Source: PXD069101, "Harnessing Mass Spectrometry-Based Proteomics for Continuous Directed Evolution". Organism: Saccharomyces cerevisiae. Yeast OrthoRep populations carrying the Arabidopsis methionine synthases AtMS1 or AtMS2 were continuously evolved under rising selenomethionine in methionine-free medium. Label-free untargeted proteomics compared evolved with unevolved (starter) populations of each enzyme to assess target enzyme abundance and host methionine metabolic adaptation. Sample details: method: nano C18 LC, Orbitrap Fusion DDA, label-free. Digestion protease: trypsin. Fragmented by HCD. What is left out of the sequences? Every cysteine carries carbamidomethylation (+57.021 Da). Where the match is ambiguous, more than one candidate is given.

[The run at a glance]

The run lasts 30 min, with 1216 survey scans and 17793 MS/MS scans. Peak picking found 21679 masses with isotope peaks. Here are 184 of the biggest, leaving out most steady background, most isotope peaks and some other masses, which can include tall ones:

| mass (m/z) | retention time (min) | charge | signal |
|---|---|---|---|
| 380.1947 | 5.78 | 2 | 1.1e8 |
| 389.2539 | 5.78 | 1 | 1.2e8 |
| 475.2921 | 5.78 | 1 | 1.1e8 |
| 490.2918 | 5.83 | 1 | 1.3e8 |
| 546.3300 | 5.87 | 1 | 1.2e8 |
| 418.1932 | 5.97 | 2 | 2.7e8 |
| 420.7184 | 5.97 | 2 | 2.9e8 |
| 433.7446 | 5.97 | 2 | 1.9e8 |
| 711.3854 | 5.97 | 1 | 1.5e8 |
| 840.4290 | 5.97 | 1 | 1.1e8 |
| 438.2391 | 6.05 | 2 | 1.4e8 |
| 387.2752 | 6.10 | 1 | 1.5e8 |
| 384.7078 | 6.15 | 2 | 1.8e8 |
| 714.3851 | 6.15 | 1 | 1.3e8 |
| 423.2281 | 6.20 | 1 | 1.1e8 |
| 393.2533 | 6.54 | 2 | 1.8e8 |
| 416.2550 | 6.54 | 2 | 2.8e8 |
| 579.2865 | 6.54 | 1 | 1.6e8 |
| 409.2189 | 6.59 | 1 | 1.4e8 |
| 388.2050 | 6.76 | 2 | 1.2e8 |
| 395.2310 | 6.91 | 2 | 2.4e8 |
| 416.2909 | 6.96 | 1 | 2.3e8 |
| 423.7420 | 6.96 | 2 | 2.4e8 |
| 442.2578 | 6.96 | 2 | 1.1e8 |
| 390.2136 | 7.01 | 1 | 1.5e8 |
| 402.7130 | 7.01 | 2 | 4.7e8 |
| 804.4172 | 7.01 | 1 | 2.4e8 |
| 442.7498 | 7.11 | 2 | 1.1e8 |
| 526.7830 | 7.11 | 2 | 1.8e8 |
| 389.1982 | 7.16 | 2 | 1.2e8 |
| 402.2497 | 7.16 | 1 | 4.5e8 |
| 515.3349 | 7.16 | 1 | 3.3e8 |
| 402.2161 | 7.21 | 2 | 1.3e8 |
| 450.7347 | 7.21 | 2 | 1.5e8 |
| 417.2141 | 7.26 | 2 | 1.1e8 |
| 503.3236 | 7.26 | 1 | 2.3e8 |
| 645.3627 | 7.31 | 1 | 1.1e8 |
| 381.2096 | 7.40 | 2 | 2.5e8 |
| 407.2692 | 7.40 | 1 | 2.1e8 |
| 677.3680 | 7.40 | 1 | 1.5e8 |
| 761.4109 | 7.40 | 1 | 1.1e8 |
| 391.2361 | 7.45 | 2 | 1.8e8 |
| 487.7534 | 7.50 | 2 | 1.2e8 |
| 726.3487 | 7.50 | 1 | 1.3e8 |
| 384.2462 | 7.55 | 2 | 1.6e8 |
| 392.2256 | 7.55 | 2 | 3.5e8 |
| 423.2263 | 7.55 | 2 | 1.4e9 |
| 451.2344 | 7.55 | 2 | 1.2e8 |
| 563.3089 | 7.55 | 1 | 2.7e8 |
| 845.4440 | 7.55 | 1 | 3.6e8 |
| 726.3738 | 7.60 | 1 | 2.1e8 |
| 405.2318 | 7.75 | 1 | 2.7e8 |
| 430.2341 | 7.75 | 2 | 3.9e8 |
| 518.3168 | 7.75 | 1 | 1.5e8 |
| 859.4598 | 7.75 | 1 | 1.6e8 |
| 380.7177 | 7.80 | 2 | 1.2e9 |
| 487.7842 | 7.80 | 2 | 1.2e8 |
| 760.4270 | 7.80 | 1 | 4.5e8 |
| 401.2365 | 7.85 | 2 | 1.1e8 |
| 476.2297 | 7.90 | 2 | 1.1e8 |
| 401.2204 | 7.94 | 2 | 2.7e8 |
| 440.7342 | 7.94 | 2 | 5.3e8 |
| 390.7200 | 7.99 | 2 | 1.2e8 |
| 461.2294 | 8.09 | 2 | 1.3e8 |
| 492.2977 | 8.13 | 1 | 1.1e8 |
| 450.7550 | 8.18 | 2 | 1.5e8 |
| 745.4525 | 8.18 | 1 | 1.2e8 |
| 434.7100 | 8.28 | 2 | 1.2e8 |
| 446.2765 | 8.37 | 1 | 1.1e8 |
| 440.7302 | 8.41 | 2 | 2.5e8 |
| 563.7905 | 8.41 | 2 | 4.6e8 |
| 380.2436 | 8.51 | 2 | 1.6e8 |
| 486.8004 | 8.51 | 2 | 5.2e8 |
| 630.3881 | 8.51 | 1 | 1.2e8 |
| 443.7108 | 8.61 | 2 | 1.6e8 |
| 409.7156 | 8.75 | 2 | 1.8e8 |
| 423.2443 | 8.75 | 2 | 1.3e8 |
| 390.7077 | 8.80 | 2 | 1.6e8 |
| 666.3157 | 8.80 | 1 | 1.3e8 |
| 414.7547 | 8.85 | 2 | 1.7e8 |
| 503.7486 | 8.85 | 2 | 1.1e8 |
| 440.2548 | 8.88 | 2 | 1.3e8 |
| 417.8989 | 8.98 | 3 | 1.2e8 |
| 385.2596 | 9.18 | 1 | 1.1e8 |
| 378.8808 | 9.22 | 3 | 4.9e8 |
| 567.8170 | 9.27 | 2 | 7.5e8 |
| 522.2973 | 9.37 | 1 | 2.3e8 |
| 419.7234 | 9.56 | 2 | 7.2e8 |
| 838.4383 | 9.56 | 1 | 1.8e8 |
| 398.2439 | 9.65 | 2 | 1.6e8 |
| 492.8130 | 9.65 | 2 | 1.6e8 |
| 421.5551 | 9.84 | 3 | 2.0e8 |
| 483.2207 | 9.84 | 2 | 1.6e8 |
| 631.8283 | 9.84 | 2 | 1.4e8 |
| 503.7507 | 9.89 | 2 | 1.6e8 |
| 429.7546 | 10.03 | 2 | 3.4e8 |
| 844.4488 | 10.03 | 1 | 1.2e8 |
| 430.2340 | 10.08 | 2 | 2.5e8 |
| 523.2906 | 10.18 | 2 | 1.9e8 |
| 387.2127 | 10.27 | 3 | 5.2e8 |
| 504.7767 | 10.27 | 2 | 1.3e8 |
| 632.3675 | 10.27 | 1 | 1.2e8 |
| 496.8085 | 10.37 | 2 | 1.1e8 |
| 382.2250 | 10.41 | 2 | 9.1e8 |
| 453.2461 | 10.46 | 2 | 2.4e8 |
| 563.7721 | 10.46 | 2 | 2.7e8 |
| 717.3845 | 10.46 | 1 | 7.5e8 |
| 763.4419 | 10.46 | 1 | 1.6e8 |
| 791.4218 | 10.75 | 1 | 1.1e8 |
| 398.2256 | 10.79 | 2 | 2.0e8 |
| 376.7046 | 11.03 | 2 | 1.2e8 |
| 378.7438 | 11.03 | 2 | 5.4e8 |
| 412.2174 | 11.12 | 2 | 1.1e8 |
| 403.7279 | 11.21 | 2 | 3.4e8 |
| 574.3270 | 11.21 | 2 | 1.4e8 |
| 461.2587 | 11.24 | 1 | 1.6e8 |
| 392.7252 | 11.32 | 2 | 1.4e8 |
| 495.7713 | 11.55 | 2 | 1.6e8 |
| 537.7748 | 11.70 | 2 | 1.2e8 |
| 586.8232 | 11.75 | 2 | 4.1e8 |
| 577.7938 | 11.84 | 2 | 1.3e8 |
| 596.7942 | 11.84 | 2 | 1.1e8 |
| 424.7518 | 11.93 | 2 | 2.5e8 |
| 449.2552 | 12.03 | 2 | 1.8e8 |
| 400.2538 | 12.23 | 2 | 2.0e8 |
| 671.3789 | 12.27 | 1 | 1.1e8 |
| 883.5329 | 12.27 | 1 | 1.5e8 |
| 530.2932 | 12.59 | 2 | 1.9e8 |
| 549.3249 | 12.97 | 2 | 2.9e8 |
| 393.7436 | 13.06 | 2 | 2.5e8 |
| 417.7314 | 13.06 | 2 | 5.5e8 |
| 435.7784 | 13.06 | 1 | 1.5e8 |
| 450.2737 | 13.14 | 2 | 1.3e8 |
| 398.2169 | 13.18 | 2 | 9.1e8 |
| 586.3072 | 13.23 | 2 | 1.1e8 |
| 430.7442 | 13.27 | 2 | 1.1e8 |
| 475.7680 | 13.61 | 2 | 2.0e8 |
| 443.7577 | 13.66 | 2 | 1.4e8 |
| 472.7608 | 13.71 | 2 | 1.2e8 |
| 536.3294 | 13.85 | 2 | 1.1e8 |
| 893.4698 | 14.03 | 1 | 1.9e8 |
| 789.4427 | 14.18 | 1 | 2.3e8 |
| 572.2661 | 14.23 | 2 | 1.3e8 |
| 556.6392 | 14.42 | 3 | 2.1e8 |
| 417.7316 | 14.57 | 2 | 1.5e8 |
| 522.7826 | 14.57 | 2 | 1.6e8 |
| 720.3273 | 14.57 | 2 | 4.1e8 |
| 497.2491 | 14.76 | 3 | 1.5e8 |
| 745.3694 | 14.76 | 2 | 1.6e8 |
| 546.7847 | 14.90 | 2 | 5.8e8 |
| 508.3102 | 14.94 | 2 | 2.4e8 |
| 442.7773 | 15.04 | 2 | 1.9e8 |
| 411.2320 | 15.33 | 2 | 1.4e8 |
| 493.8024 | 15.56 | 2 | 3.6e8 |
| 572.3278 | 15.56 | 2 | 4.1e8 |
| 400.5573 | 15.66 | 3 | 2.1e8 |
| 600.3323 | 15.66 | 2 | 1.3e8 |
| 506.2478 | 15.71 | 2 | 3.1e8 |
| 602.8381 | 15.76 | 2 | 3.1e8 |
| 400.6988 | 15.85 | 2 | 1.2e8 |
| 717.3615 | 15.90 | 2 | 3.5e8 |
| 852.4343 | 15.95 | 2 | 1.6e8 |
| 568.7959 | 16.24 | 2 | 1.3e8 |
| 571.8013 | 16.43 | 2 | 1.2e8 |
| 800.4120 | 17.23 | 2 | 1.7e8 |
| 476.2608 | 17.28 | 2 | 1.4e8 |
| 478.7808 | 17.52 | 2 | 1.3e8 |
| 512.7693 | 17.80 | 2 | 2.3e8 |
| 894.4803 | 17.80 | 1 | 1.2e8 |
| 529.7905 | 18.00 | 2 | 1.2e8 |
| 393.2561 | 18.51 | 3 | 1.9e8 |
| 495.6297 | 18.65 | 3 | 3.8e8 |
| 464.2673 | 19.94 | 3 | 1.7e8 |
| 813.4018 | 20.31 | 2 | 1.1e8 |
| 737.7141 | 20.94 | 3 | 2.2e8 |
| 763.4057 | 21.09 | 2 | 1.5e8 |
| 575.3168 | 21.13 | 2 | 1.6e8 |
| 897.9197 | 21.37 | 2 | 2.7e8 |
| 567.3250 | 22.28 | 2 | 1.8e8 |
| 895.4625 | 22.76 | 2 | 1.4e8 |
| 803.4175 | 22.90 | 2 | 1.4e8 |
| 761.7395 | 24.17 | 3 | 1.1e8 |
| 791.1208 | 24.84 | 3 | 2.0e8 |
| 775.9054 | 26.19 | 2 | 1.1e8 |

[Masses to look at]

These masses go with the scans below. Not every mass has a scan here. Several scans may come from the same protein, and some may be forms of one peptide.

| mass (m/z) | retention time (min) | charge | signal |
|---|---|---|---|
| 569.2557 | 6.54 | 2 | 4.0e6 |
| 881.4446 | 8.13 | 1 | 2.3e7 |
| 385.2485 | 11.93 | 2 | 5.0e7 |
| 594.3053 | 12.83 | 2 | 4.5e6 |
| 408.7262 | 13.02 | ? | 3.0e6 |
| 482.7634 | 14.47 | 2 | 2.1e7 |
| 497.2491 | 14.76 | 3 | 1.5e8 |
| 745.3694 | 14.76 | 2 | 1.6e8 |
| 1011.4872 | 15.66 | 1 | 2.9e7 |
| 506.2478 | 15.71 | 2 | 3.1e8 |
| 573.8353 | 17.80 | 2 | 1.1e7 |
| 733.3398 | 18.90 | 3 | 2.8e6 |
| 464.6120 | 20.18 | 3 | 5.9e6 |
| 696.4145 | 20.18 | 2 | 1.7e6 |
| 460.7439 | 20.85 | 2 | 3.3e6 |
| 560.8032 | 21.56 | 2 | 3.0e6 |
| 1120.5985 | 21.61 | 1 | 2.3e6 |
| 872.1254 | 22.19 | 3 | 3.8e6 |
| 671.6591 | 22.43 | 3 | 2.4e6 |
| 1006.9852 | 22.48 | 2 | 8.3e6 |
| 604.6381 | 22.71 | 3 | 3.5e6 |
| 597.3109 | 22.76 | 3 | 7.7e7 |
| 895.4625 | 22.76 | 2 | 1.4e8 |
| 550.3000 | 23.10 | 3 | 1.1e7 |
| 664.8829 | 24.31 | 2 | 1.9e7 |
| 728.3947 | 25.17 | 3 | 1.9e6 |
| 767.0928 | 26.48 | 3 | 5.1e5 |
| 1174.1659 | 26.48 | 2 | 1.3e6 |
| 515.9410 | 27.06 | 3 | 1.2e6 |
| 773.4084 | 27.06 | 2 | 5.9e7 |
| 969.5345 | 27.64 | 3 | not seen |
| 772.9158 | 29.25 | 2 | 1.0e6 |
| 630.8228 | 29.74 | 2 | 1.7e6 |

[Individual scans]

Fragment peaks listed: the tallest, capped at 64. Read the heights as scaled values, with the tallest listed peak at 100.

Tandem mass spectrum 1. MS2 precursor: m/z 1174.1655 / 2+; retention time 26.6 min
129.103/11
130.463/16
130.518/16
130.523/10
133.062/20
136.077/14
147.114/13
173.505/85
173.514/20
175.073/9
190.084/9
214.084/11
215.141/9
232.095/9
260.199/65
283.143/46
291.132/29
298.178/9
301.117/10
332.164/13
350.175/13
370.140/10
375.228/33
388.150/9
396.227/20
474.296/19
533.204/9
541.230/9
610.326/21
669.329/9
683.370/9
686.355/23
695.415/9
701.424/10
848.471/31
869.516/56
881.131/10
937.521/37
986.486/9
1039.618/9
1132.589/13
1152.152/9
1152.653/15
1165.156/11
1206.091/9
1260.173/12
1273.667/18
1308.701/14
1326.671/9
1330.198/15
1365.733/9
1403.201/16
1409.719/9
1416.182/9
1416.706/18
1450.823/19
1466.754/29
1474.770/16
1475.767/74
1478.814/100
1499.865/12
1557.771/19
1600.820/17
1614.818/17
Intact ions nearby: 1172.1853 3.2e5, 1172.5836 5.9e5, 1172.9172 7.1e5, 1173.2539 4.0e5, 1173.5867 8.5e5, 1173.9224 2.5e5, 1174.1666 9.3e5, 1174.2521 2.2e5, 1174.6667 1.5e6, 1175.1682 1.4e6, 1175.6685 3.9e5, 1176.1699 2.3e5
Top hit: TTFITQRPSYLGLPANLVDLK
Conf.: 99%
Marked peaks: 147.11 is y1 +K, 260.20 is y2 +L, 375.23 is y3 +D, 474.30 is y4 +V, 701.42 is y6 +NL, 869.52 is y8 +PA, 1039.62 is y10 +GL, 1499.87 is y14, 350.18 is b3 +TTF, 848.47 is b7, 1308.70 is b11, 1365.73 is b12 +G, 683.37 is b12++, 1478.81 is b13 +L, 937.52 is b17++, 129.10 is y1-H2O, 332.16 is b3-H2O, 1450.82 is a13, 1165.16 is p-H2O++, 283.14 is internal PAN, 396.23 is internal LPAN, 610.33 is internal PANLVD, 136.08 is imm Y

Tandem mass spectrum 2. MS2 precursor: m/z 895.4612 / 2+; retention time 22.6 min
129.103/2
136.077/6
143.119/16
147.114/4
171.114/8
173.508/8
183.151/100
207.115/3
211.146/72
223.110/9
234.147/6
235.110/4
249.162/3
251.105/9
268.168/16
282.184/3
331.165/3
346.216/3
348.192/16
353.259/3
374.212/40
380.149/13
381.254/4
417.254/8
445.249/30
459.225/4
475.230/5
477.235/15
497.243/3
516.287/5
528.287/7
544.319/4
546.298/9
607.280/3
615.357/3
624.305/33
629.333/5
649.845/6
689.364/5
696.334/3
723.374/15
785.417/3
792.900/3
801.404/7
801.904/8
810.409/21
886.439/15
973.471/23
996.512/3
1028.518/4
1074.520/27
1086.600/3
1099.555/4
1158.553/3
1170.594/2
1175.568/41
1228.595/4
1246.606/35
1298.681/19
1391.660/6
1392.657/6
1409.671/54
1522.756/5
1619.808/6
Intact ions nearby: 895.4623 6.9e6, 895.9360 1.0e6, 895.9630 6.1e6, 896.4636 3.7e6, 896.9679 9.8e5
Top hit: AVPIYATTSYVFENSK
Conf.: 99%
Marked peaks: 147.11 is y1 +K, 234.15 is y2 +S, 348.19 is y3 +N, 477.24 is y4 +E, 624.31 is y5 +F, 723.37 is y6 +V, 886.44 is y7 +Y, 973.47 is y8 +S, 1074.52 is y9 +T, 1175.57 is y10 +T, 1246.61 is y11 +A, 1409.67 is y12 +Y, 1522.76 is y13 +I, 1619.81 is y14 +P, 810.41 is y14++, 171.11 is b2 +AV, 268.17 is b3 +P, 381.25 is b4 +I, 544.32 is b5 +Y, 615.36 is b6 +A, 129.10 is y1-H2O, 331.17 is y3-NH3, 459.23 is y4-H2O, 607.28 is y5-NH3, 1228.60 is y11-H2O, 1391.66 is y12-H2O, 1392.66 is y12-NH3, 696.33 is y12-H2O++, 801.40 is y14-H2O++, 143.12 is a2, 353.26 is a4, 183.15 is internal PI-CO, 207.12 is internal YA-CO, 211.15 is internal PI, 223.11 is internal SY-CO, 235.11 is internal YA, 251.11 is internal SY, 374.21 is internal PIY, 445.25 is internal PIYA, 497.24 is internal SYVF, 546.30 is internal PIYAT, 136.08 is imm Y, 801.90 is y14-H2O++ isotope

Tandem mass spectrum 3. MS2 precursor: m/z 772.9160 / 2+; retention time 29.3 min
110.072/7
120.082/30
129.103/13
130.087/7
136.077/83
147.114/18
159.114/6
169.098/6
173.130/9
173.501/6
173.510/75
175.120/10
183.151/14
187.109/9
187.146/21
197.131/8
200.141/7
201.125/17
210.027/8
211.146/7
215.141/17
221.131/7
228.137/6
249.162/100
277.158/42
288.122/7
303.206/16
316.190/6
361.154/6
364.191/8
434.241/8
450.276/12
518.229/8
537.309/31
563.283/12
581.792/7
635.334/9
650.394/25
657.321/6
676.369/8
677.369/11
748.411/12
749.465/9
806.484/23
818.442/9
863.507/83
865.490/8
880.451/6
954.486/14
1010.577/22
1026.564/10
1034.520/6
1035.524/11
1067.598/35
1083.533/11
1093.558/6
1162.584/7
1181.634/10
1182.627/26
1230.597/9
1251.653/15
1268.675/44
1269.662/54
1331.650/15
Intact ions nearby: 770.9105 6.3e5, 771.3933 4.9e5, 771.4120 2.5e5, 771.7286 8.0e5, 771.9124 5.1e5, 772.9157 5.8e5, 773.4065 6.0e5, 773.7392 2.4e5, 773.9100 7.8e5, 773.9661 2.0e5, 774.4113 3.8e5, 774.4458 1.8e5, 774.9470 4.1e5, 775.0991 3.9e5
Top hit: YLSNGFGGVLSFGVK
Conf.: 99%
Marked peaks: 147.11 is y1 +K, 303.21 is y3 +GV, 450.28 is y4 +F, 537.31 is y5 +S, 650.39 is y6 +L, 749.47 is y7 +V, 806.48 is y8 +G, 863.51 is y9 +G, 1010.58 is y10 +F, 1067.60 is y11 +G, 1181.63 is y12 +N, 1268.68 is y13 +S, 277.16 is b2 +YL, 364.19 is b3 +S, 129.10 is y1-H2O, 130.09 is y1-NH3, 1251.65 is y13-NH3, 518.23 is b5-NH3, 249.16 is a2, 173.13 is internal LS-CO, 201.13 is internal LS, 120.08 is imm F, 136.08 is imm Y

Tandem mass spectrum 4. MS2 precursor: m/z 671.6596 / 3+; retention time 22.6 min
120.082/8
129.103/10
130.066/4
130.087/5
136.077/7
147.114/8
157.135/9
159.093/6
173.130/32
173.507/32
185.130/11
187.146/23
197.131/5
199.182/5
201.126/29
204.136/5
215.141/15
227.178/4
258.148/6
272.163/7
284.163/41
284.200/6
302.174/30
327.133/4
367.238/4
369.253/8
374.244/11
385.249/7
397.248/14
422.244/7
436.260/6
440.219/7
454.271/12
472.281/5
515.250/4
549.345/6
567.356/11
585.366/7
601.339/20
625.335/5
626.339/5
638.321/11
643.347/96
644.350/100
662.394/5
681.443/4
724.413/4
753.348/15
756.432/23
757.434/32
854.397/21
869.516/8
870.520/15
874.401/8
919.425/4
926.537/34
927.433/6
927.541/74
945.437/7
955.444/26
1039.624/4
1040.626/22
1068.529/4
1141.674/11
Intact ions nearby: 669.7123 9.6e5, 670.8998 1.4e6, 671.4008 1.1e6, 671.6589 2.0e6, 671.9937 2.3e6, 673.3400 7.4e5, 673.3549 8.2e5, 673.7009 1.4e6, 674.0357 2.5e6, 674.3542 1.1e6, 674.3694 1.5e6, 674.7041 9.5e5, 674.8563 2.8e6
Top hit: IATTGEWDALTTDSEFQK
Conf.: 99%
Marked peaks: 147.11 is y1 +K, 422.24 is y3 +FQ, 638.32 is y5 +SE, 753.35 is y6 +D, 854.40 is y7 +T, 955.44 is y8 +T, 1068.53 is y9 +L, 185.13 is b2 +IA, 874.40 is b8, 945.44 is b9 +A, 129.10 is y1-H2O, 130.09 is y1-NH3, 258.15 is y2-NH3, 927.43 is b9-H2O, 157.14 is a2, 120.08 is imm F, 159.09 is imm W
Apparently also in the isolation window: SLTIGLIPGDGIGK [z=2] - 201.13 is b2, 204.14 is y2, 302.17 is b3, 374.24 is y4, 472.28 is b5, 585.37 is b6, 643.35 is y7, 756.43 is y8, 869.52 is y9, 926.54 is y10, 1039.62 is y11

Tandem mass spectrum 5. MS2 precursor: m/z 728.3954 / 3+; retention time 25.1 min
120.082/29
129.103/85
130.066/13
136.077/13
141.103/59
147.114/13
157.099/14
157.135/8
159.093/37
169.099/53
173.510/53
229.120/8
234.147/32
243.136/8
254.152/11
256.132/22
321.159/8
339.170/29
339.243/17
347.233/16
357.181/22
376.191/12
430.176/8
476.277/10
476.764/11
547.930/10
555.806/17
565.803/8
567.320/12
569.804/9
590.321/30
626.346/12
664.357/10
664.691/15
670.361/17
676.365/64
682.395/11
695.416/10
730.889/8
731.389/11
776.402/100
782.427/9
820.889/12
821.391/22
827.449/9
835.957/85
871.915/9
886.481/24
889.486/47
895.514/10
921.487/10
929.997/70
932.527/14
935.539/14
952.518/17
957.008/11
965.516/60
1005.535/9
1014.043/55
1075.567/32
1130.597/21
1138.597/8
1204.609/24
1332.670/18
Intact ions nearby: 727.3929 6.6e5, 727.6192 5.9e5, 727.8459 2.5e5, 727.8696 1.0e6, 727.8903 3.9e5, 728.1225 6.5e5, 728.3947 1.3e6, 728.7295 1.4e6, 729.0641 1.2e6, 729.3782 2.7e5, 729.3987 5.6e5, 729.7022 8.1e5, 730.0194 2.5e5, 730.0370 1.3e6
Top hit: GVPASTPLKQEWLWNELSK
Conf.: 99%
Marked peaks: 147.11 is y1 +K, 234.15 is y2 +S, 347.23 is y3 +L, 476.28 is y4 +E, 590.32 is y5 +N, 776.40 is y6 +W, 889.49 is y7 +L, 1075.57 is y8 +W, 1204.61 is y9 +E, 1332.67 is y10 +Q, 730.89 is y11++ +K, 835.96 is y13++ +PL, 886.48 is y14++ +T, 930.00 is y15++ +S, 965.52 is y16++ +A, 1014.04 is y17++ +P, 676.37 is y17+++, 157.10 is b2 +GV, 254.15 is b3 +P, 827.45 is y13-NH3++, 921.49 is y15-NH3++, 957.01 is y16-NH3++, 1005.54 is y17-NH3++, 129.10 is a2, 141.10 is internal PA-CO, 169.10 is internal PA, 243.14 is internal EL, 256.13 is internal PAS, 339.17 is internal NEL-H2O, 339.24 is internal PLK, 357.18 is internal NEL, 430.18 is internal WNE, 567.32 is internal PASTPL, 782.43 is internal PLKQEW, 159.09 is imm W, 731.39 is y11++ isotope

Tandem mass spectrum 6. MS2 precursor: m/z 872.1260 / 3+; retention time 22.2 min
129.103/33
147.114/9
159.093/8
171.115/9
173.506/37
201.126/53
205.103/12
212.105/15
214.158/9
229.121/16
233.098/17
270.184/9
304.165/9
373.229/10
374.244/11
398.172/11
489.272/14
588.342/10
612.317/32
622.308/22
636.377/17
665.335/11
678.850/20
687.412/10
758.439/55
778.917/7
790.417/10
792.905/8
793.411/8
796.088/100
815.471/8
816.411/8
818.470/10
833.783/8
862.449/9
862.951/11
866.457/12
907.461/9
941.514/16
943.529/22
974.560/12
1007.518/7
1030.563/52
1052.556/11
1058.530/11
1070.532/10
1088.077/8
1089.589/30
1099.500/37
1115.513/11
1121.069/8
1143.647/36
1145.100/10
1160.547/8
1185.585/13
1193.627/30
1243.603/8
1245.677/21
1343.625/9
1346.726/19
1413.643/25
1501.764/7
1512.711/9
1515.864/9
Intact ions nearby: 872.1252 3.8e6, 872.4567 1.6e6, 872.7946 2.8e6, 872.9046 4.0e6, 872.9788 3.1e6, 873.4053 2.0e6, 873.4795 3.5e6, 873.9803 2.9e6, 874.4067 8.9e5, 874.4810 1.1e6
Top hit: DLPNADKETDPFKLSGAQVVDNLK
Conf.: 99%
Marked peaks: 147.11 is y1 +K, 374.24 is y3 +NL, 489.27 is y4 +D, 588.34 is y5 +V, 687.41 is y6 +V, 815.47 is y7 +Q, 943.53 is y9 +GA, 1030.56 is y10 +S, 1143.65 is y11 +L, 636.38 is y12++ +K, 1515.86 is y14 +PF, 758.44 is y14++, 1052.56 is y19++, 1088.08 is y20++ +A, 1145.10 is y21++ +N, 1193.63 is y22++ +P, 796.09 is y22+++, 833.78 is y23+++ +L, 229.12 is b2 +DL, 1099.50 is b10, 1343.63 is b12 +PF, 792.91 is b14++ +KL, 1121.07 is b21++, 129.10 is y1-H2O, 201.13 is a2, 866.46 is p-NH3+++, 212.11 is internal PN, 373.23 is internal PFK, 398.17 is internal PNAD, 793.41 is b14++ isotope
Apparently also in the isolation window: VAVETGVDGVDVVIGTSK [z=2] - 171.12 is b2, 270.18 is b3, 818.47 is y8, 974.56 is y10, 1089.59 is y11, 1245.68 is y13, 1346.73 is y14

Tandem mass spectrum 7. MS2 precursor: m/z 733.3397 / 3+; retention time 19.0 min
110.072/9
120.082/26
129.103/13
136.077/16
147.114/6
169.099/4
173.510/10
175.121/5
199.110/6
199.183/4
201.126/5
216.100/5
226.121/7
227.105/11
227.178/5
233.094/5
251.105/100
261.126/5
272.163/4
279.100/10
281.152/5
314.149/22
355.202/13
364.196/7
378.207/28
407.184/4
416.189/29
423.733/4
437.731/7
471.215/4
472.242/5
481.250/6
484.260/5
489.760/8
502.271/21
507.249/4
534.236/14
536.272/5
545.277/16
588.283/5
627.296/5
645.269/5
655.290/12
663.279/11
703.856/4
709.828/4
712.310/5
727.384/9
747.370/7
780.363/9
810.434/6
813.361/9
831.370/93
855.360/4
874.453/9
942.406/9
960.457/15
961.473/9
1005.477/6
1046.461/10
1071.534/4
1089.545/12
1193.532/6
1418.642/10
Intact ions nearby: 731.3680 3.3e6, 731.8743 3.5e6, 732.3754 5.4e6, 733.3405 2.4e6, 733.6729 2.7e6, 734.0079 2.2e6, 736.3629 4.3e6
Top hit: DYPEKFPQFSQPAEGYHGT
Conf.: 90%
Marked peaks: 314.15 is y3 +HGT, 534.24 is y5 +GY, 663.28 is y6 +E, 831.37 is y8 +PA, 416.19 is y8++, 1046.46 is y10 +SQ, 1193.53 is y11 +F, 1418.64 is y13 +PQ, 709.83 is y13++, 960.46 is y17++, 279.10 is b2 +DY, 780.36 is b6, 1005.48 is b8 +PQ, 645.27 is y6-H2O, 813.36 is y8-H2O, 407.18 is y8-H2O++, 942.41 is y9-NH3, 471.22 is y9-H2O++, 251.11 is a2, 169.10 is internal PA, 199.11 is internal PE-CO, 216.10 is internal SQ, 226.12 is internal PQ, 227.11 is internal PE, 261.13 is internal YP, 355.20 is internal PEK, 502.27 is internal PEKF, 588.28 is internal PQFSQ, 655.29 is internal PAEGYH, 727.38 is internal PEKFPQ, 110.07 is imm H, 120.08 is imm F, 136.08 is imm Y

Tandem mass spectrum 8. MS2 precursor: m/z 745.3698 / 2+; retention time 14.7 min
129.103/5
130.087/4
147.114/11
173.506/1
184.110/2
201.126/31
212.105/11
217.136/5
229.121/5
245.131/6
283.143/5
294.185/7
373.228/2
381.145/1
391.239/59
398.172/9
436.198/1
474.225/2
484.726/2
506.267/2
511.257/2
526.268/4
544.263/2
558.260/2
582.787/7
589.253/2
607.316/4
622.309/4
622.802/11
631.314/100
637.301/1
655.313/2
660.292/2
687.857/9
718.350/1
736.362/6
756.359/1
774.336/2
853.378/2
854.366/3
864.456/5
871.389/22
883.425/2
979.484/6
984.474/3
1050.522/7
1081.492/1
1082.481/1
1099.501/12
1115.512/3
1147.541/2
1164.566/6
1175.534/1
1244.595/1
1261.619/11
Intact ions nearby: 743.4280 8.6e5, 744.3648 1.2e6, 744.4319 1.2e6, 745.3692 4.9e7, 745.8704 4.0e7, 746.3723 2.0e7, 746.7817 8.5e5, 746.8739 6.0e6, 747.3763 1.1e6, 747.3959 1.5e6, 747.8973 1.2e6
Relative to scan 6, this peptide measures about 1124.63 Da lighter. Recurring here: that scan's b2, b10 and y1. Moved by the same mass, divided by the ion's charge: scan 6's y14 to 391.24 (y3 here), y21++ to 582.79 (y10++ here), y22++ to 631.31 (y11++ here).
Top hit: DLPNADKETDPFK
Conf.: 99%
Marked peaks: 147.11 is y1 +K, 294.19 is y2 +F, 391.24 is y3 +P, 506.27 is y4 +D, 607.32 is y5 +T, 736.36 is y6 +E, 864.46 is y7 +K, 979.48 is y8 +D, 1050.52 is y9 +A, 1164.57 is y10 +N, 582.79 is y10++, 1261.62 is y11 +P, 631.31 is y11++, 687.86 is y12++ +L, 229.12 is b2 +DL, 511.26 is b5 +PNA, 883.43 is b8 +DKE, 984.47 is b9 +T, 1099.50 is b10 +D, 129.10 is y1-H2O, 130.09 is y1-NH3, 373.23 is y3-H2O, 718.35 is y6-H2O, 1147.54 is y10-NH3, 1244.60 is y11-NH3, 622.31 is y11-H2O++, 622.80 is y11-NH3++, 1081.49 is b10-H2O, 1082.48 is b10-NH3, 201.13 is a2, 184.11 is internal PN-CO, 212.11 is internal PN, 217.14 is internal PF-CO, 245.13 is internal PF, 283.14 is internal PNA, 398.17 is internal PNAD, 474.23 is internal DKET, 526.27 is internal PNADK, 655.31 is internal PNADKE

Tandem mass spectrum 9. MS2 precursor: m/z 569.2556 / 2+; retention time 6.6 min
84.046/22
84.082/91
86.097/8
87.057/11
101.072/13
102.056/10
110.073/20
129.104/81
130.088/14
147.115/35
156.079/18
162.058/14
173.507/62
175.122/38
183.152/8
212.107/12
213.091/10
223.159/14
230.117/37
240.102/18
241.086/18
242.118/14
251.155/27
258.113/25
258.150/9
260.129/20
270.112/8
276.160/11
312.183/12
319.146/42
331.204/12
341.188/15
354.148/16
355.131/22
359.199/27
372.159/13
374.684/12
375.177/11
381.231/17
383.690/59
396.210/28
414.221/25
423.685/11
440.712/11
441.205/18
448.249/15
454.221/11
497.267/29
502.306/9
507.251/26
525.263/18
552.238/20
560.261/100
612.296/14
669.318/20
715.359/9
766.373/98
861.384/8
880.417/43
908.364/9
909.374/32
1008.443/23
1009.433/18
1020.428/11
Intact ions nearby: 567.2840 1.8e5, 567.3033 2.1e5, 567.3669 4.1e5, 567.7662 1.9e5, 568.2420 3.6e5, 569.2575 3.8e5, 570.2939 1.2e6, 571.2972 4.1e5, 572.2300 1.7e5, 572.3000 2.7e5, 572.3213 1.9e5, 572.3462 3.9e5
Top hit: QENPGDNAHR
Conf.: 90%
Marked peaks: 175.12 is y1 +R, 312.18 is y2 +H, 497.27 is y4 +NA, 612.30 is y5 +D, 669.32 is y6 +G, 766.37 is y7 +P, 383.69 is y7++, 880.42 is y8 +N, 440.71 is y8++, 258.11 is b2 +QE, 372.16 is b3 +N, 374.68 is y7-H2O++, 375.18 is y7-NH3++, 240.10 is b2-H2O, 241.09 is b2-NH3, 354.15 is b3-H2O, 355.13 is b3-NH3, 101.07 is a1, 230.12 is a2, 560.26 is p-H2O++, 212.11 is internal NP, 270.11 is internal PGD, 84.05 is imm E-H2O, 87.06 is imm N, 102.06 is imm E, 110.07 is imm H

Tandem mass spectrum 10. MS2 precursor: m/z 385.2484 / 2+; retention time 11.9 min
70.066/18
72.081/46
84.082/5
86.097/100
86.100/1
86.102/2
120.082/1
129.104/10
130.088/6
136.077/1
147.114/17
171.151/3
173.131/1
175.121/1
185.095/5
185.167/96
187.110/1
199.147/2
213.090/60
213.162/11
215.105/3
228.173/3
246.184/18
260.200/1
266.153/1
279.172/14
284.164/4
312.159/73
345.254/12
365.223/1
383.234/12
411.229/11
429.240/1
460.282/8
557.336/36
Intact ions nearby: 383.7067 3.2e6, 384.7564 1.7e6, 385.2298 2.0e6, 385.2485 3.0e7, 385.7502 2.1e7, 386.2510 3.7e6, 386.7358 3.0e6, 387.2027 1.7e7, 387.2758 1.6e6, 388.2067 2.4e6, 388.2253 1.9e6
Top hit: VIPDVVK
Conf.: 99%
Marked peaks: 147.11 is y1 +K, 246.18 is y2 +V, 345.25 is y3 +V, 460.28 is y4 +D, 557.34 is y5 +P, 279.17 is y5++, 213.16 is b2 +VI, 129.10 is y1-H2O, 130.09 is y1-NH3, 228.17 is y2-H2O, 185.17 is a2, 171.15 is internal VV-CO, 185.10 is internal PD-CO, 187.11 is internal DV-CO, 199.15 is internal VV, 213.09 is internal PD, 215.11 is internal DV, 312.16 is internal PDV, 411.23 is internal PDVV, 70.07 is imm P, 72.08 is imm V, 84.08 is imm K-NH3, 86.10 is imm L/I

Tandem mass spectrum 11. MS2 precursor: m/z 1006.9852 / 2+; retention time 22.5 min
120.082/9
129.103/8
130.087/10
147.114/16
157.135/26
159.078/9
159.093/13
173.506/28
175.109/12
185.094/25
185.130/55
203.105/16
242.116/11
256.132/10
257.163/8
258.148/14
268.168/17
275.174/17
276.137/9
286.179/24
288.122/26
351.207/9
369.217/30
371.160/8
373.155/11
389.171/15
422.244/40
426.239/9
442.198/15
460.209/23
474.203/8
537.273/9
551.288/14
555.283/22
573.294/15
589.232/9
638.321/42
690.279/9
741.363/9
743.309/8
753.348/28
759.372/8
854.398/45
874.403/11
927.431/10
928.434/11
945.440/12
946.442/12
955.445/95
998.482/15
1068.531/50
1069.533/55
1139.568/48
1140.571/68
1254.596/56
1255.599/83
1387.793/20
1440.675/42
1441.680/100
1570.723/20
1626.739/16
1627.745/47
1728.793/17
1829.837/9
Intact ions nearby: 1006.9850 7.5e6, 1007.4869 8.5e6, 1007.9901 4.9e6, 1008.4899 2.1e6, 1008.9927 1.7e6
The same neutral mass as scan 4, at another charge and at about the same time. The peaks in common include that scan's b9, y1, y3, y5, y6, y7, y8 and y9.
Top hit: IATTGEWDALTTDSEFQK
Conf.: 99%
Marked peaks: 147.11 is y1 +K, 275.17 is y2 +Q, 422.24 is y3 +F, 551.29 is y4 +E, 638.32 is y5 +S, 753.35 is y6 +D, 854.40 is y7 +T, 955.45 is y8 +T, 1068.53 is y9 +L, 1139.57 is y10 +A, 1254.60 is y11 +D, 1440.68 is y12 +W, 1626.74 is y14 +GE, 185.13 is b2 +IA, 286.18 is b3 +T, 573.29 is b6 +TGE, 759.37 is b7 +W, 874.40 is b8 +D, 945.44 is b9 +A, 129.10 is y1-H2O, 130.09 is y1-NH3, 257.16 is y2-H2O, 258.15 is y2-NH3, 268.17 is b3-H2O, 369.22 is b4-H2O, 426.24 is b5-H2O, 555.28 is b6-H2O, 741.36 is b7-H2O, 927.43 is b9-H2O, 157.14 is a2, 159.08 is internal TG, 175.11 is internal TT-CO, 185.09 is internal TT-H2O, 203.11 is internal TT, 276.14 is internal FQ, 288.12 is internal TGE, 373.16 is internal GEW, 389.17 is internal TTGE, 474.20 is internal TGEW, 120.08 is imm F, 159.09 is imm W, 928.43 is b9-H2O isotope, 946.44 is b9 isotope, 1069.53 is y9 isotope, 1140.57 is y10 isotope, 1255.60 is y11 isotope

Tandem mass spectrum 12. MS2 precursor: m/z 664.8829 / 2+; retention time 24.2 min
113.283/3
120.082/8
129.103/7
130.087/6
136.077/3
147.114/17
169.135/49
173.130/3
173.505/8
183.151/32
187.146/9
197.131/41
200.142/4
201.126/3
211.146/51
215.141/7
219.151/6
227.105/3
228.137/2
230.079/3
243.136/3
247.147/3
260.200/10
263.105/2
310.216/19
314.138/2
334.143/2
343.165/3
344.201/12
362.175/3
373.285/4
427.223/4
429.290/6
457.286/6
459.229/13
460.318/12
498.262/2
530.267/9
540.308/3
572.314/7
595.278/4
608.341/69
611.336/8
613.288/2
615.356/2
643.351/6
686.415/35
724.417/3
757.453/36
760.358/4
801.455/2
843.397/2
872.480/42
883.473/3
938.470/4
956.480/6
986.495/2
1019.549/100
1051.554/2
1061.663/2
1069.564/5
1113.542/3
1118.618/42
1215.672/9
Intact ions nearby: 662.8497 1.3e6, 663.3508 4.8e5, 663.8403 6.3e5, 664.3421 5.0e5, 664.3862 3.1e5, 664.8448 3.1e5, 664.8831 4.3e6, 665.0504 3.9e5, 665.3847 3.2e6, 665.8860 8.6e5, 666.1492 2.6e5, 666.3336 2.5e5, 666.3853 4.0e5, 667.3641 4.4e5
Top hit: LPVFDAPESLIK
Conf.: 99%
Marked peaks: 147.11 is y1 +K, 260.20 is y2 +I, 373.29 is y3 +L, 460.32 is y4 +S, 686.42 is y6 +PE, 757.45 is y7 +A, 872.48 is y8 +D, 1019.55 is y9 +F, 1118.62 is y10 +V, 1215.67 is y11 +P, 608.34 is y11++, 211.15 is b2 +LP, 310.22 is b3 +V, 457.29 is b4 +F, 572.31 is b5 +D, 643.35 is b6 +A, 956.48 is b9 +PES, 1069.56 is b10 +L, 129.10 is y1-H2O, 130.09 is y1-NH3, 938.47 is b9-H2O, 1051.55 is b10-H2O, 183.15 is a2, 429.29 is a4, 615.36 is a6, 169.14 is internal PV-CO, 173.13 is internal SL-CO, 197.13 is internal PV, 201.13 is internal SL, 219.15 is internal VF-CO, 227.11 is internal PE, 247.15 is internal VF, 263.11 is internal FD, 314.14 is internal PES, 334.14 is internal FDA, 344.20 is internal PVF, 362.18 is internal VFD, 427.22 is internal PESL, 459.23 is internal PVFD, 530.27 is internal PVFDA, 540.31 is internal PESLI, 120.08 is imm F

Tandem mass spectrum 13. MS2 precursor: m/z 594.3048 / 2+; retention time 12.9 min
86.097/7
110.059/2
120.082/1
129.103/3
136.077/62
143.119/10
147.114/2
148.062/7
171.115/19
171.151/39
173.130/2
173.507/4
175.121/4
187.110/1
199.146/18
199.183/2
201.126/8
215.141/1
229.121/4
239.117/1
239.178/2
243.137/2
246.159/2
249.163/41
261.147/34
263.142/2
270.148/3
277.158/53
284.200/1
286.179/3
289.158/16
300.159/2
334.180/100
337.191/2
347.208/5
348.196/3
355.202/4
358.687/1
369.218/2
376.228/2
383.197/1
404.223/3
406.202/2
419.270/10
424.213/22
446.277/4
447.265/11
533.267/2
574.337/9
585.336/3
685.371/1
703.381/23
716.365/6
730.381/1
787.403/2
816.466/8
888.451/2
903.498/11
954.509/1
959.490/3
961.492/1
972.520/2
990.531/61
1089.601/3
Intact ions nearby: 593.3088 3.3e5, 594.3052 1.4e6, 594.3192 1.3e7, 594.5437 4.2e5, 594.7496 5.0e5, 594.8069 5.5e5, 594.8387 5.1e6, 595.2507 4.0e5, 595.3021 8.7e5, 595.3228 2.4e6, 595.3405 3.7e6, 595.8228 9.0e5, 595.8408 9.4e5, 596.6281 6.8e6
Top hit: DIATAPSEIDR
Conf.: 40%
Marked peaks: 175.12 is y1 +R, 716.37 is y6, 358.69 is y6++, 787.40 is y7 +A, 888.45 is y8 +T, 959.49 is y9 +A, 229.12 is b2 +DI, 300.16 is b3 +A, 383.20 is b4-H2O, 201.13 is a2, 86.10 is imm L/I

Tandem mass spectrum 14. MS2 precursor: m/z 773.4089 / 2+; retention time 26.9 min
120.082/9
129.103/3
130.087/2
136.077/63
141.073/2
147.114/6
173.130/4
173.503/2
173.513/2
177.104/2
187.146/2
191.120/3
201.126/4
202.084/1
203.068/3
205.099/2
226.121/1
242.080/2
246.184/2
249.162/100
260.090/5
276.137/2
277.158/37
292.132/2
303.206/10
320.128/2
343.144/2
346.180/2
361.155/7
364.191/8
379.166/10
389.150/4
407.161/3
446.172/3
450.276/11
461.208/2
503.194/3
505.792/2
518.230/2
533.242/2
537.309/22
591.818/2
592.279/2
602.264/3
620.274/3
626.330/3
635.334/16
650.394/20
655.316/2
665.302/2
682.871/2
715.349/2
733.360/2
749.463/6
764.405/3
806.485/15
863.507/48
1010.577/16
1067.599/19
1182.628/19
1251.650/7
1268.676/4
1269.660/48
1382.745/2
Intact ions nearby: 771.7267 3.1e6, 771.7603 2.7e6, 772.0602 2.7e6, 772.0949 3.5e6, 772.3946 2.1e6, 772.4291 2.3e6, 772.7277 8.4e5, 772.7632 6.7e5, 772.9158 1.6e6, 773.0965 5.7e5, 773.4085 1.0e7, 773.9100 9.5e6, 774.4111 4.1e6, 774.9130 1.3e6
Relative to scan 3, this peptide measures about 0.99 Da heavier. Recurring here: scan 3's y4, y5, y6, y7, y8, y9, y10 and y11. Moved by the same mass: scan 3's y12 to 1182.63, y13 to 1269.66.
Top hit: YLSN(+0.98)GFGGVLSFGVK
Conf.: 99%
Marked peaks: 147.11 is y1 +K, 246.18 is y2 +V, 303.21 is y3 +G, 450.28 is y4 +F, 537.31 is y5 +S, 650.39 is y6 +L, 749.46 is y7 +V, 806.49 is y8 +G, 863.51 is y9 +G, 1010.58 is y10 +F, 505.79 is y10++, 1067.60 is y11 +G, 1182.63 is y12 +N(+0.98), 591.82 is y12++, 1269.66 is y13 +S, 635.33 is y13++, 1382.75 is y14 +L, 277.16 is b2 +YL, 364.19 is b3 +S, 129.10 is y1-H2O, 130.09 is y1-NH3, 1251.65 is y13-H2O, 626.33 is y13-H2O++, 682.87 is y14-H2O++, 346.18 is b3-H2O, 461.21 is b4-H2O, 518.23 is b5-H2O, 665.30 is b6-H2O, 249.16 is a2, 764.41 is p-H2O++, 173.13 is internal LS-CO, 177.10 is internal GF-CO, 201.13 is internal LS, 203.07 is internal SN(+0.98), 205.10 is internal GF, 242.08 is internal SN(+0.98)G-H2O, 260.09 is internal SN(+0.98)G, 292.13 is internal SFG, 320.13 is internal N(+0.98)GF, 407.16 is internal SN(+0.98)GF, 120.08 is imm F, 136.08 is imm Y

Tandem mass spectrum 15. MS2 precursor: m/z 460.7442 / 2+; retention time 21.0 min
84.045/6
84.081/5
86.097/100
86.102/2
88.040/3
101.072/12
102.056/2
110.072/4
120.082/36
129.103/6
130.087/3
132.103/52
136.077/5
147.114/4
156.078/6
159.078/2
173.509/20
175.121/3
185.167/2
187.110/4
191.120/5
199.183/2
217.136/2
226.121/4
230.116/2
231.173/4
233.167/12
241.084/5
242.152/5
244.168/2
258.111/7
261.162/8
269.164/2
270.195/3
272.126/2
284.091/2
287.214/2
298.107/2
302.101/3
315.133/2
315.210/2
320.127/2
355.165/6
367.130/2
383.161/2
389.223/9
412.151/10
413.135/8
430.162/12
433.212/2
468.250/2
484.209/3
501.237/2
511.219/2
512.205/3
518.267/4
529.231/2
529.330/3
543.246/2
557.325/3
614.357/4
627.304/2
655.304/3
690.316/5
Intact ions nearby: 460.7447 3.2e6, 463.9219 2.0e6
Top hit: FLQEGDVI
Conf.: 95%
Marked peaks: 132.10 is y1 +I, 231.17 is y2 +V, 261.16 is b2 +FL, 389.22 is b3 +Q, 518.27 is b4 +E, 690.32 is b6 +GD, 501.24 is b4-NH3, 233.17 is a2, 230.12 is internal QE-CO, 242.15 is internal LQ, 258.11 is internal QE, 272.13 is internal GDV, 284.09 is internal EGD-H2O, 302.10 is internal EGD, 315.13 is internal QEG, 430.16 is internal QEGD, 84.05 is imm E-H2O, 86.10 is imm L/I, 88.04 is imm D, 101.07 is imm Q, 102.06 is imm E, 120.08 is imm F

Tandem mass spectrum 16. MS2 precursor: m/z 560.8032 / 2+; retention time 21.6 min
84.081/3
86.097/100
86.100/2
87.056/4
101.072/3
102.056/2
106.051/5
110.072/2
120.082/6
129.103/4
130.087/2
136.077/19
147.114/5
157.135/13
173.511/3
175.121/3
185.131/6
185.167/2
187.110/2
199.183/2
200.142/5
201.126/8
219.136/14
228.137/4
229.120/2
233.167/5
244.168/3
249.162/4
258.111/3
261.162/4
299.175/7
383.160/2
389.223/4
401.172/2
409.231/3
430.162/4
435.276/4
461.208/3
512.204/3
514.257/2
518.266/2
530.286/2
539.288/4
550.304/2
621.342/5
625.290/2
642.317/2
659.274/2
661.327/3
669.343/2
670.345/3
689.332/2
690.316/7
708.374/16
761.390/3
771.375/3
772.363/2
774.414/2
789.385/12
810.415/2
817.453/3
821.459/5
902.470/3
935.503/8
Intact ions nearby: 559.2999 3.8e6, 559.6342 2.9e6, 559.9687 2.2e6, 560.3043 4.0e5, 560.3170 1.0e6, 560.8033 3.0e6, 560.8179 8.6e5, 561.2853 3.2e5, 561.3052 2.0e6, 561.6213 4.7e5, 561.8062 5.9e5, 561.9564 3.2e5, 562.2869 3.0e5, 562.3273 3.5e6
Against scan 15, the neutral mass is about 200.12 Da heavier. The peaks in common include scan 15's b2, b3, b4 and b6.
Top hit: FLQEGDVIIS
Conf.: 99%
Marked peaks: 106.05 is y1 +S, 219.14 is y2 +I, 261.16 is b2 +FL, 389.22 is b3 +Q, 518.27 is b4 +E, 690.32 is b6 +GD, 789.39 is b7 +V, 902.47 is b8 +I, 201.13 is y2-H2O, 771.38 is b7-H2O, 772.36 is b7-NH3, 233.17 is a2, 761.39 is a7, 258.11 is internal QE, 401.17 is internal EGDV, 430.16 is internal QEGD, 86.10 is imm L/I, 101.07 is imm Q, 102.06 is imm E, 120.08 is imm F

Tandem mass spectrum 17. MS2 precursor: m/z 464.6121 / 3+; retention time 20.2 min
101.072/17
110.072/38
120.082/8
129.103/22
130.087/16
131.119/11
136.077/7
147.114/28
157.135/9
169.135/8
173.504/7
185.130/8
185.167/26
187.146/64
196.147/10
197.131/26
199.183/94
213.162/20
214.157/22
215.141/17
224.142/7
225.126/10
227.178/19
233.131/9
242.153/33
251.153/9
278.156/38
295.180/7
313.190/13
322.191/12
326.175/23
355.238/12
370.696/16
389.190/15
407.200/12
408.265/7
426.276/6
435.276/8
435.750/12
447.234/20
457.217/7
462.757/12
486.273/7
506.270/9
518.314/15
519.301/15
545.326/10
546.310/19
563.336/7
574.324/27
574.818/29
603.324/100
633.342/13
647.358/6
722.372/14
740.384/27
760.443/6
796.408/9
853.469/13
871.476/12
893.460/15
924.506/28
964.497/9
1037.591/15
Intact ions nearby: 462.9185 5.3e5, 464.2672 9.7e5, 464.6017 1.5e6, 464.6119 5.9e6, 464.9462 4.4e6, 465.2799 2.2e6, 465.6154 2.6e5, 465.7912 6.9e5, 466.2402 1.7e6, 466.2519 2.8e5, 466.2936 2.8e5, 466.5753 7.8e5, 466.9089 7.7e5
Top hit: LLQLALHPVEMK
Conf.: 99%
Marked peaks: 147.11 is y1 +K, 278.16 is y2 +M, 407.20 is y3 +E, 506.27 is y4 +V, 603.32 is y5 +P, 740.38 is y6 +H, 370.70 is y6++, 853.47 is y7 +L, 924.51 is y8 +A, 462.76 is y8++, 1037.59 is y9 +L, 519.30 is y9++, 227.18 is b2 +LL, 355.24 is b3 +Q, 129.10 is y1-H2O, 130.09 is y1-NH3, 389.19 is y3-H2O, 722.37 is y6-H2O, 574.32 is y10-H2O++, 574.82 is y10-NH3++, 199.18 is a2, 157.14 is internal LA-CO, 169.14 is internal PV-CO, 185.13 is internal LA, 197.13 is internal PV, 214.16 is internal LQ-CO, 242.15 is internal LQ, 251.15 is internal LH, 313.19 is internal QLA, 322.19 is internal ALH, 326.18 is internal PVE, 426.28 is internal LQLA, 435.28 is internal LALH, 457.22 is internal PVEM, 101.07 is imm Q, 110.07 is imm H
Apparently also in the isolation window: TLVIAPYFTTHK [z=3] - 215.14 is b2, 486.27 is y4, 633.34 is y5, 796.41 is y6, 893.46 is y7, 964.50 is y8

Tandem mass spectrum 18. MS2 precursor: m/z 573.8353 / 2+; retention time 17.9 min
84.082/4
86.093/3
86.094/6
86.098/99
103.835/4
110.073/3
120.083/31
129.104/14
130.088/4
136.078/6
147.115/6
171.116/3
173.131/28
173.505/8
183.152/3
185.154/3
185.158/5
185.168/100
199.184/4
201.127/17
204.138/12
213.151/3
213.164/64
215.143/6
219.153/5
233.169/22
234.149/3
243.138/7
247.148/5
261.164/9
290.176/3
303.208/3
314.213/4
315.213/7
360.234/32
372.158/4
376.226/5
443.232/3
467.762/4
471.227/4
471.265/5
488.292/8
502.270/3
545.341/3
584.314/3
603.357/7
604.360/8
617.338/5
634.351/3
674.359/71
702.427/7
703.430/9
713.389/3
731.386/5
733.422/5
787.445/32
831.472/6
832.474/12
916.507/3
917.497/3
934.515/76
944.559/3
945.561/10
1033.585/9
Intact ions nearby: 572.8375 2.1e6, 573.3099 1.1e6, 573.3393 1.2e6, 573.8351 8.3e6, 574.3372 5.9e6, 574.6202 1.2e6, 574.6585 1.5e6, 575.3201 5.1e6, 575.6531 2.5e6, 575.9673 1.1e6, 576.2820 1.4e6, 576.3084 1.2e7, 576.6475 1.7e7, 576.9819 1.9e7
Top hit: IVFLGEQGVGK
Conf.: 99%
Marked peaks: 147.12 is y1 +K, 204.14 is y2 +G, 303.21 is y3 +V, 488.29 is y5 +QG, 617.34 is y6 +E, 674.36 is y7 +G, 934.52 is y9 +FL, 467.76 is y9++, 1033.59 is y10 +V, 213.16 is b2 +IV, 360.23 is b3 +F, 787.45 is b7, 129.10 is y1-H2O, 130.09 is y1-NH3, 471.27 is y5-NH3, 916.51 is y9-H2O, 917.50 is y9-NH3, 185.17 is a2, 171.12 is internal LG, 219.15 is internal VF-CO, 233.17 is internal FL-CO, 247.15 is internal VF, 261.16 is internal FL, 372.16 is internal GEQG, 84.08 is imm K-NH3, 86.10 is imm L/I, 120.08 is imm F

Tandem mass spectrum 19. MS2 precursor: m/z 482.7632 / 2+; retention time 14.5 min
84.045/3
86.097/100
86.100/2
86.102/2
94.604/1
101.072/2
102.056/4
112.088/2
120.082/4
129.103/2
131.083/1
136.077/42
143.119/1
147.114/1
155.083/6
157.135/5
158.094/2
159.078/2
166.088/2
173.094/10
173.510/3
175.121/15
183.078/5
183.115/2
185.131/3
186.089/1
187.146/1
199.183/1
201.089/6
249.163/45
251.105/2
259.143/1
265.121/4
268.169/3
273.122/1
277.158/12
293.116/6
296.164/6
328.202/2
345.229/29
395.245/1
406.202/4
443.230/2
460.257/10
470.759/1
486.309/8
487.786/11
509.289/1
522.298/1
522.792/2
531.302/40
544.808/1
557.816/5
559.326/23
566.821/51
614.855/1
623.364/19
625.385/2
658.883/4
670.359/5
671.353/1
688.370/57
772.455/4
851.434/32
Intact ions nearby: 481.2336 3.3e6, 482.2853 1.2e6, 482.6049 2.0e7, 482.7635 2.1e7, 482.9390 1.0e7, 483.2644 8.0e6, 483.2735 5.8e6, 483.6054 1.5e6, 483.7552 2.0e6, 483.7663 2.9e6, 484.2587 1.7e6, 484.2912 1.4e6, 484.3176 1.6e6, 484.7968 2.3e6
Top hit: IYEVDGLR
Conf.: 99%
Marked peaks: 175.12 is y1 +R, 345.23 is y3 +GL, 460.26 is y4 +D, 559.33 is y5 +V, 688.37 is y6 +E, 851.43 is y7 +Y, 277.16 is b2 +IY, 406.20 is b3 +E, 158.09 is y1-NH3, 328.20 is y3-NH3, 443.23 is y4-NH3, 670.36 is y6-H2O, 249.16 is a2, 265.12 is internal YE-CO, 293.12 is internal YE, 84.05 is imm E-H2O, 86.10 is imm L/I, 102.06 is imm E, 112.09 is imm R-NH3, 136.08 is imm Y

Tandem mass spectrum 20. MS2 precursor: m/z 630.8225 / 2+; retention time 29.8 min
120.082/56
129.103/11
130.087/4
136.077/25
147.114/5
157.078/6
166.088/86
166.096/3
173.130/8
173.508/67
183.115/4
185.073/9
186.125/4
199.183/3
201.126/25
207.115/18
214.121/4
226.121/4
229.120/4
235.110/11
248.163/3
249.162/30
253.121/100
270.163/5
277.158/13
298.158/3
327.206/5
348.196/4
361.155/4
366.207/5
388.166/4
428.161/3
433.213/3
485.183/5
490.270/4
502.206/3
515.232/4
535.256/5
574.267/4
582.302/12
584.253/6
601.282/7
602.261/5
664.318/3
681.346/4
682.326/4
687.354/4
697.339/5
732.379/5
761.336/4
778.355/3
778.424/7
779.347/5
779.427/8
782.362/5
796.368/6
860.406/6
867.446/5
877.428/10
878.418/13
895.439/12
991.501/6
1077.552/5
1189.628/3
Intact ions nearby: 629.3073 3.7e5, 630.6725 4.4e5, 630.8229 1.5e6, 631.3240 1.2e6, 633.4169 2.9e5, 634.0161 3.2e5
Compared with scan 3, this peptide measures about 284.19 Da lighter. Recurring here: scan 3's b2. Moved by the same mass: that scan's y4 to 166.09 (y1 here), y5 to 253.12 (y2 here), y6 to 366.21 (y3 here).
Top hit: YLSNGFGGVLSF
Conf.: 99%
Marked peaks: 166.09 is y1 +F, 253.12 is y2 +S, 366.21 is y3 +L, 277.16 is b2 +YL, 535.26 is b5 +SNG, 682.33 is b6 +F, 796.37 is b8 +GG, 895.44 is b9 +V, 235.11 is y2-H2O, 348.20 is y3-H2O, 664.32 is b6-H2O, 778.36 is b8-H2O, 779.35 is b8-NH3, 877.43 is b9-H2O, 878.42 is b9-NH3, 991.50 is b10-NH3, 1077.55 is b11-H2O, 249.16 is a2, 867.45 is a9, 173.13 is internal LS-CO, 183.12 is internal LS-H2O, 201.13 is internal LS, 214.12 is internal GGV, 327.21 is internal GGVL, 120.08 is imm F, 136.08 is imm Y

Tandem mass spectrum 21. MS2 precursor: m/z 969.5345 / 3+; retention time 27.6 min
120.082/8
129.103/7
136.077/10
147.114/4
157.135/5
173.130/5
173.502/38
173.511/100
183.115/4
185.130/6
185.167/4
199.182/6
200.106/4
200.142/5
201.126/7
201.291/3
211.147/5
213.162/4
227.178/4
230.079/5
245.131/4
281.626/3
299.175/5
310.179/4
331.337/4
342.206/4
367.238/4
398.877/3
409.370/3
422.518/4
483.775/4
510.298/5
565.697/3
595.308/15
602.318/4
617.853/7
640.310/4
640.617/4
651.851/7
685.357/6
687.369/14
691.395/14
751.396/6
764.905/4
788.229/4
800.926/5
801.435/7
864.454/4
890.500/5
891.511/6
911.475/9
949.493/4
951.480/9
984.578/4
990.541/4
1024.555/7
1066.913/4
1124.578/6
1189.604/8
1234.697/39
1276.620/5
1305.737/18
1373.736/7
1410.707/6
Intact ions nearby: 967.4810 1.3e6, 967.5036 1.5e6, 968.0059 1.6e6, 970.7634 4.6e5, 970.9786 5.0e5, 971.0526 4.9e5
Top hit: unknown

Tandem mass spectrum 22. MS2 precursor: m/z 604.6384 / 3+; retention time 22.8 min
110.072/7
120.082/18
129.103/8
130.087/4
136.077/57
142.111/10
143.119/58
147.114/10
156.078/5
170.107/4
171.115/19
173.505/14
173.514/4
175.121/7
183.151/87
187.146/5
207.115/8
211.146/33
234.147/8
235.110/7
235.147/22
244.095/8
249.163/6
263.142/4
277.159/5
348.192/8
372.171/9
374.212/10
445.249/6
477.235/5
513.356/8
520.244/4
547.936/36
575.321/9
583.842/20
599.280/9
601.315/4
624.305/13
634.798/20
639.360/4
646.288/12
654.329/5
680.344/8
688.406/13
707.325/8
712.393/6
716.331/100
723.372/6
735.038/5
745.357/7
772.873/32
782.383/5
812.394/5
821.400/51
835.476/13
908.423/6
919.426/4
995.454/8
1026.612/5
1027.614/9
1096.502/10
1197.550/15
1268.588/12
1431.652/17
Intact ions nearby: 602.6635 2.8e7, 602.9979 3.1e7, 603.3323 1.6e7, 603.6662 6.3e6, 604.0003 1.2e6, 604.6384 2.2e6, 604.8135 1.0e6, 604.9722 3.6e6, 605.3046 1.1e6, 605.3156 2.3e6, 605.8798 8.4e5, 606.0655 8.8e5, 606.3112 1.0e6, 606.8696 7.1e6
Relative to scan 2, the neutral mass is about 21.99 Da heavier. The peaks in common include scan 2's b2, y1, y2 and y3. Moved by the same mass: scan 2's y5 to 646.29, y6 to 745.36, y7 to 908.42, y8 to 995.45, y9 to 1096.50.
Top hit: AVPIYATTSYVFENSK with a sodium ion in place of a proton (+21.982 Da); the site is not settled
Conf.: 90%
Marked peaks: 147.11 is y1 +K, 234.15 is y2 +S, 348.19 is y3 +N, 646.29 is y5 +FE(+21.98), 745.36 is y6 +V, 908.42 is y7 +Y, 995.45 is y8 +S, 1096.50 is y9 +T, 1197.55 is y10 +T, 599.28 is y10++, 1268.59 is y11 +A, 634.80 is y11++, 1431.65 is y12 +Y, 716.33 is y12++, 772.87 is y13++ +I, 821.40 is y14++ +P, 547.94 is y14+++, 171.12 is b2 +AV, 129.10 is y1-H2O, 130.09 is y1-NH3, 707.33 is y12-H2O++, 812.39 is y14-H2O++, 143.12 is a2, 183.15 is internal PI-CO, 207.12 is internal YA-CO, 211.15 is internal PI, 235.11 is internal YA, 235.15 is internal YV-CO, 249.16 is internal IY-CO, 263.14 is internal YV, 277.16 is internal IY, 374.21 is internal PIY, 445.25 is internal PIYA, 120.08 is imm F, 136.08 is imm Y

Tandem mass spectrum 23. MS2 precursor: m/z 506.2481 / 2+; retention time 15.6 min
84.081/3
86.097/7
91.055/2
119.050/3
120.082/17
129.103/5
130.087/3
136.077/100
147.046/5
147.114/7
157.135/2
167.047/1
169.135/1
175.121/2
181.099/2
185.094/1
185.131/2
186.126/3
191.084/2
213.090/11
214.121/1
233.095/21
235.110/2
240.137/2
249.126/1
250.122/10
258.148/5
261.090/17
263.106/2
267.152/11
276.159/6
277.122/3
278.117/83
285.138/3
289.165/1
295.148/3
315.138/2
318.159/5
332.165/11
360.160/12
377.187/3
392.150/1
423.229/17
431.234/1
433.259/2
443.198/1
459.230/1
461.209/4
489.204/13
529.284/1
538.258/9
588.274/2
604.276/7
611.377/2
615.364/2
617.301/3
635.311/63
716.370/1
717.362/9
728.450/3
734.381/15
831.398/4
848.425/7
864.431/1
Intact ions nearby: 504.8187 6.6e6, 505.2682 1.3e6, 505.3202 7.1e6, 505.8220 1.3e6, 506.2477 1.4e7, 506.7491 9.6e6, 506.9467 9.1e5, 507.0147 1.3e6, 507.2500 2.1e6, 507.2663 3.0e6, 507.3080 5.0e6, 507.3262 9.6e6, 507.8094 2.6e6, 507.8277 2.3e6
Top hit: YNVPDFEK
Conf.: 99%
Marked peaks: 147.11 is y1 +K, 276.16 is y2 +E, 423.23 is y3 +F, 538.26 is y4 +D, 635.31 is y5 +P, 318.16 is y5++, 734.38 is y6 +V, 848.43 is y7 +N, 278.12 is b2 +YN, 377.19 is b3 +V, 129.10 is y1-H2O, 130.09 is y1-NH3, 258.15 is y2-H2O, 617.30 is y5-H2O, 716.37 is y6-H2O, 831.40 is y7-NH3, 261.09 is b2-NH3, 360.16 is b3-NH3, 250.12 is a2, 185.09 is internal PD-CO, 186.13 is internal NV-CO, 213.09 is internal PD, 214.12 is internal NV, 235.11 is internal DF-CO, 249.13 is internal FE-CO, 263.11 is internal DF, 277.12 is internal FE, 392.15 is internal DFE, 459.23 is internal VPDF, 489.20 is internal PDFE, 84.08 is imm K-NH3, 120.08 is imm F, 136.08 is imm Y

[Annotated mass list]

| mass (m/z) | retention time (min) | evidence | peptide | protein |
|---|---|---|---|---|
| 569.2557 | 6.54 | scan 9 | QENPGDNAHR | MET17 |
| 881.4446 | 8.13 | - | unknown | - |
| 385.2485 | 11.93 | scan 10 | VIPDVVK | PDC6 |
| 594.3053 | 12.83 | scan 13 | DIATAPSEIDR (only a guess) | PDC6, if the peptide is right |
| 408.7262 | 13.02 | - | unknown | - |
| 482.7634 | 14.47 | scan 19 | IYEVDGLR | PDC6 |
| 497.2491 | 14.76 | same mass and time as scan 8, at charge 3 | DLPNADKETDPFK | MET17 |
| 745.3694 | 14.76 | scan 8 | DLPNADKETDPFK | MET17 |
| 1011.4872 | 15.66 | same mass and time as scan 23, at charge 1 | YNVPDFEK | MET17 |
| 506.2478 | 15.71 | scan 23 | YNVPDFEK | MET17 |
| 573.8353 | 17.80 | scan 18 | IVFLGEQGVGK | YPT6 |
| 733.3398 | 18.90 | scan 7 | DYPEKFPQFSQPAEGYHGT | MET17 |
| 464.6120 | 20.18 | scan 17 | LLQLALHPVEMK | ERG9 |
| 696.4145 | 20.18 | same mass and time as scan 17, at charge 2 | LLQLALHPVEMK | ERG9 |
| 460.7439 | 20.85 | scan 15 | FLQEGDVI | PDC6 |
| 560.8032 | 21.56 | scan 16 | FLQEGDVIIS | PDC6 |
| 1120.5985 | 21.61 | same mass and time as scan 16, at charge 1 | FLQEGDVIIS | PDC6 |
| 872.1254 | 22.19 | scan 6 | DLPNADKETDPFKLSGAQVVDNLK | MET17 |
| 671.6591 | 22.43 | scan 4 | IATTGEWDALTTDSEFQK | PDC6 |
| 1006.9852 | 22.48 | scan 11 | IATTGEWDALTTDSEFQK | PDC6 |
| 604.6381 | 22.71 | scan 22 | AVPIYATTSYVFENSK with a sodium ion in place of a proton (+21.982 Da); the site is not settled | MET17 |
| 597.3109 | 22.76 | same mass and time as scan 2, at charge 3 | AVPIYATTSYVFENSK | MET17 |
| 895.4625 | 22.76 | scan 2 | AVPIYATTSYVFENSK | MET17 |
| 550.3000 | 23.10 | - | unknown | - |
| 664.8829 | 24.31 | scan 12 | LPVFDAPESLIK | PDC6 |
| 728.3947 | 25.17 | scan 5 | GVPASTPLKQEWLWNELSK | PDC6 |
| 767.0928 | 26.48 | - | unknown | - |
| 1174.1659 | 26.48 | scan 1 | TTFITQRPSYLGLPANLVDLK | PDC6 |
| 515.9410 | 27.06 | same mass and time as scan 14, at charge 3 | YLSN(+0.98)GFGGVLSFGVK | MET17 |
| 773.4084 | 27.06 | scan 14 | YLSN(+0.98)GFGGVLSFGVK | MET17 |
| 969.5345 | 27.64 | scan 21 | unknown | - |
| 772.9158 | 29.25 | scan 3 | YLSNGFGGVLSFGVK | MET17 |
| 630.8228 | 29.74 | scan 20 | YLSNGFGGVLSF | MET17 |

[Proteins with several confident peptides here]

- Scans 1, 4, 5, 10, 11, 12, 15, 16 and 19: 8 peptides of Pyruvate decarboxylase isozyme 3 (PDC6, P26263). These scans cover residues 37-44, 155-175, 336-342, 358-386, 512-529 and 540-551 of its 563 residues. Scan 13 may belong here too.
- Scans 2, 3, 6, 7, 8, 9, 14, 20, 22 and 23: 8 peptides of Homocysteine/cysteine synthase (MET17, P06106). These scans cover residues 14-23, 26-41, 161-168, 232-250 and 336-374 of its 444 residues.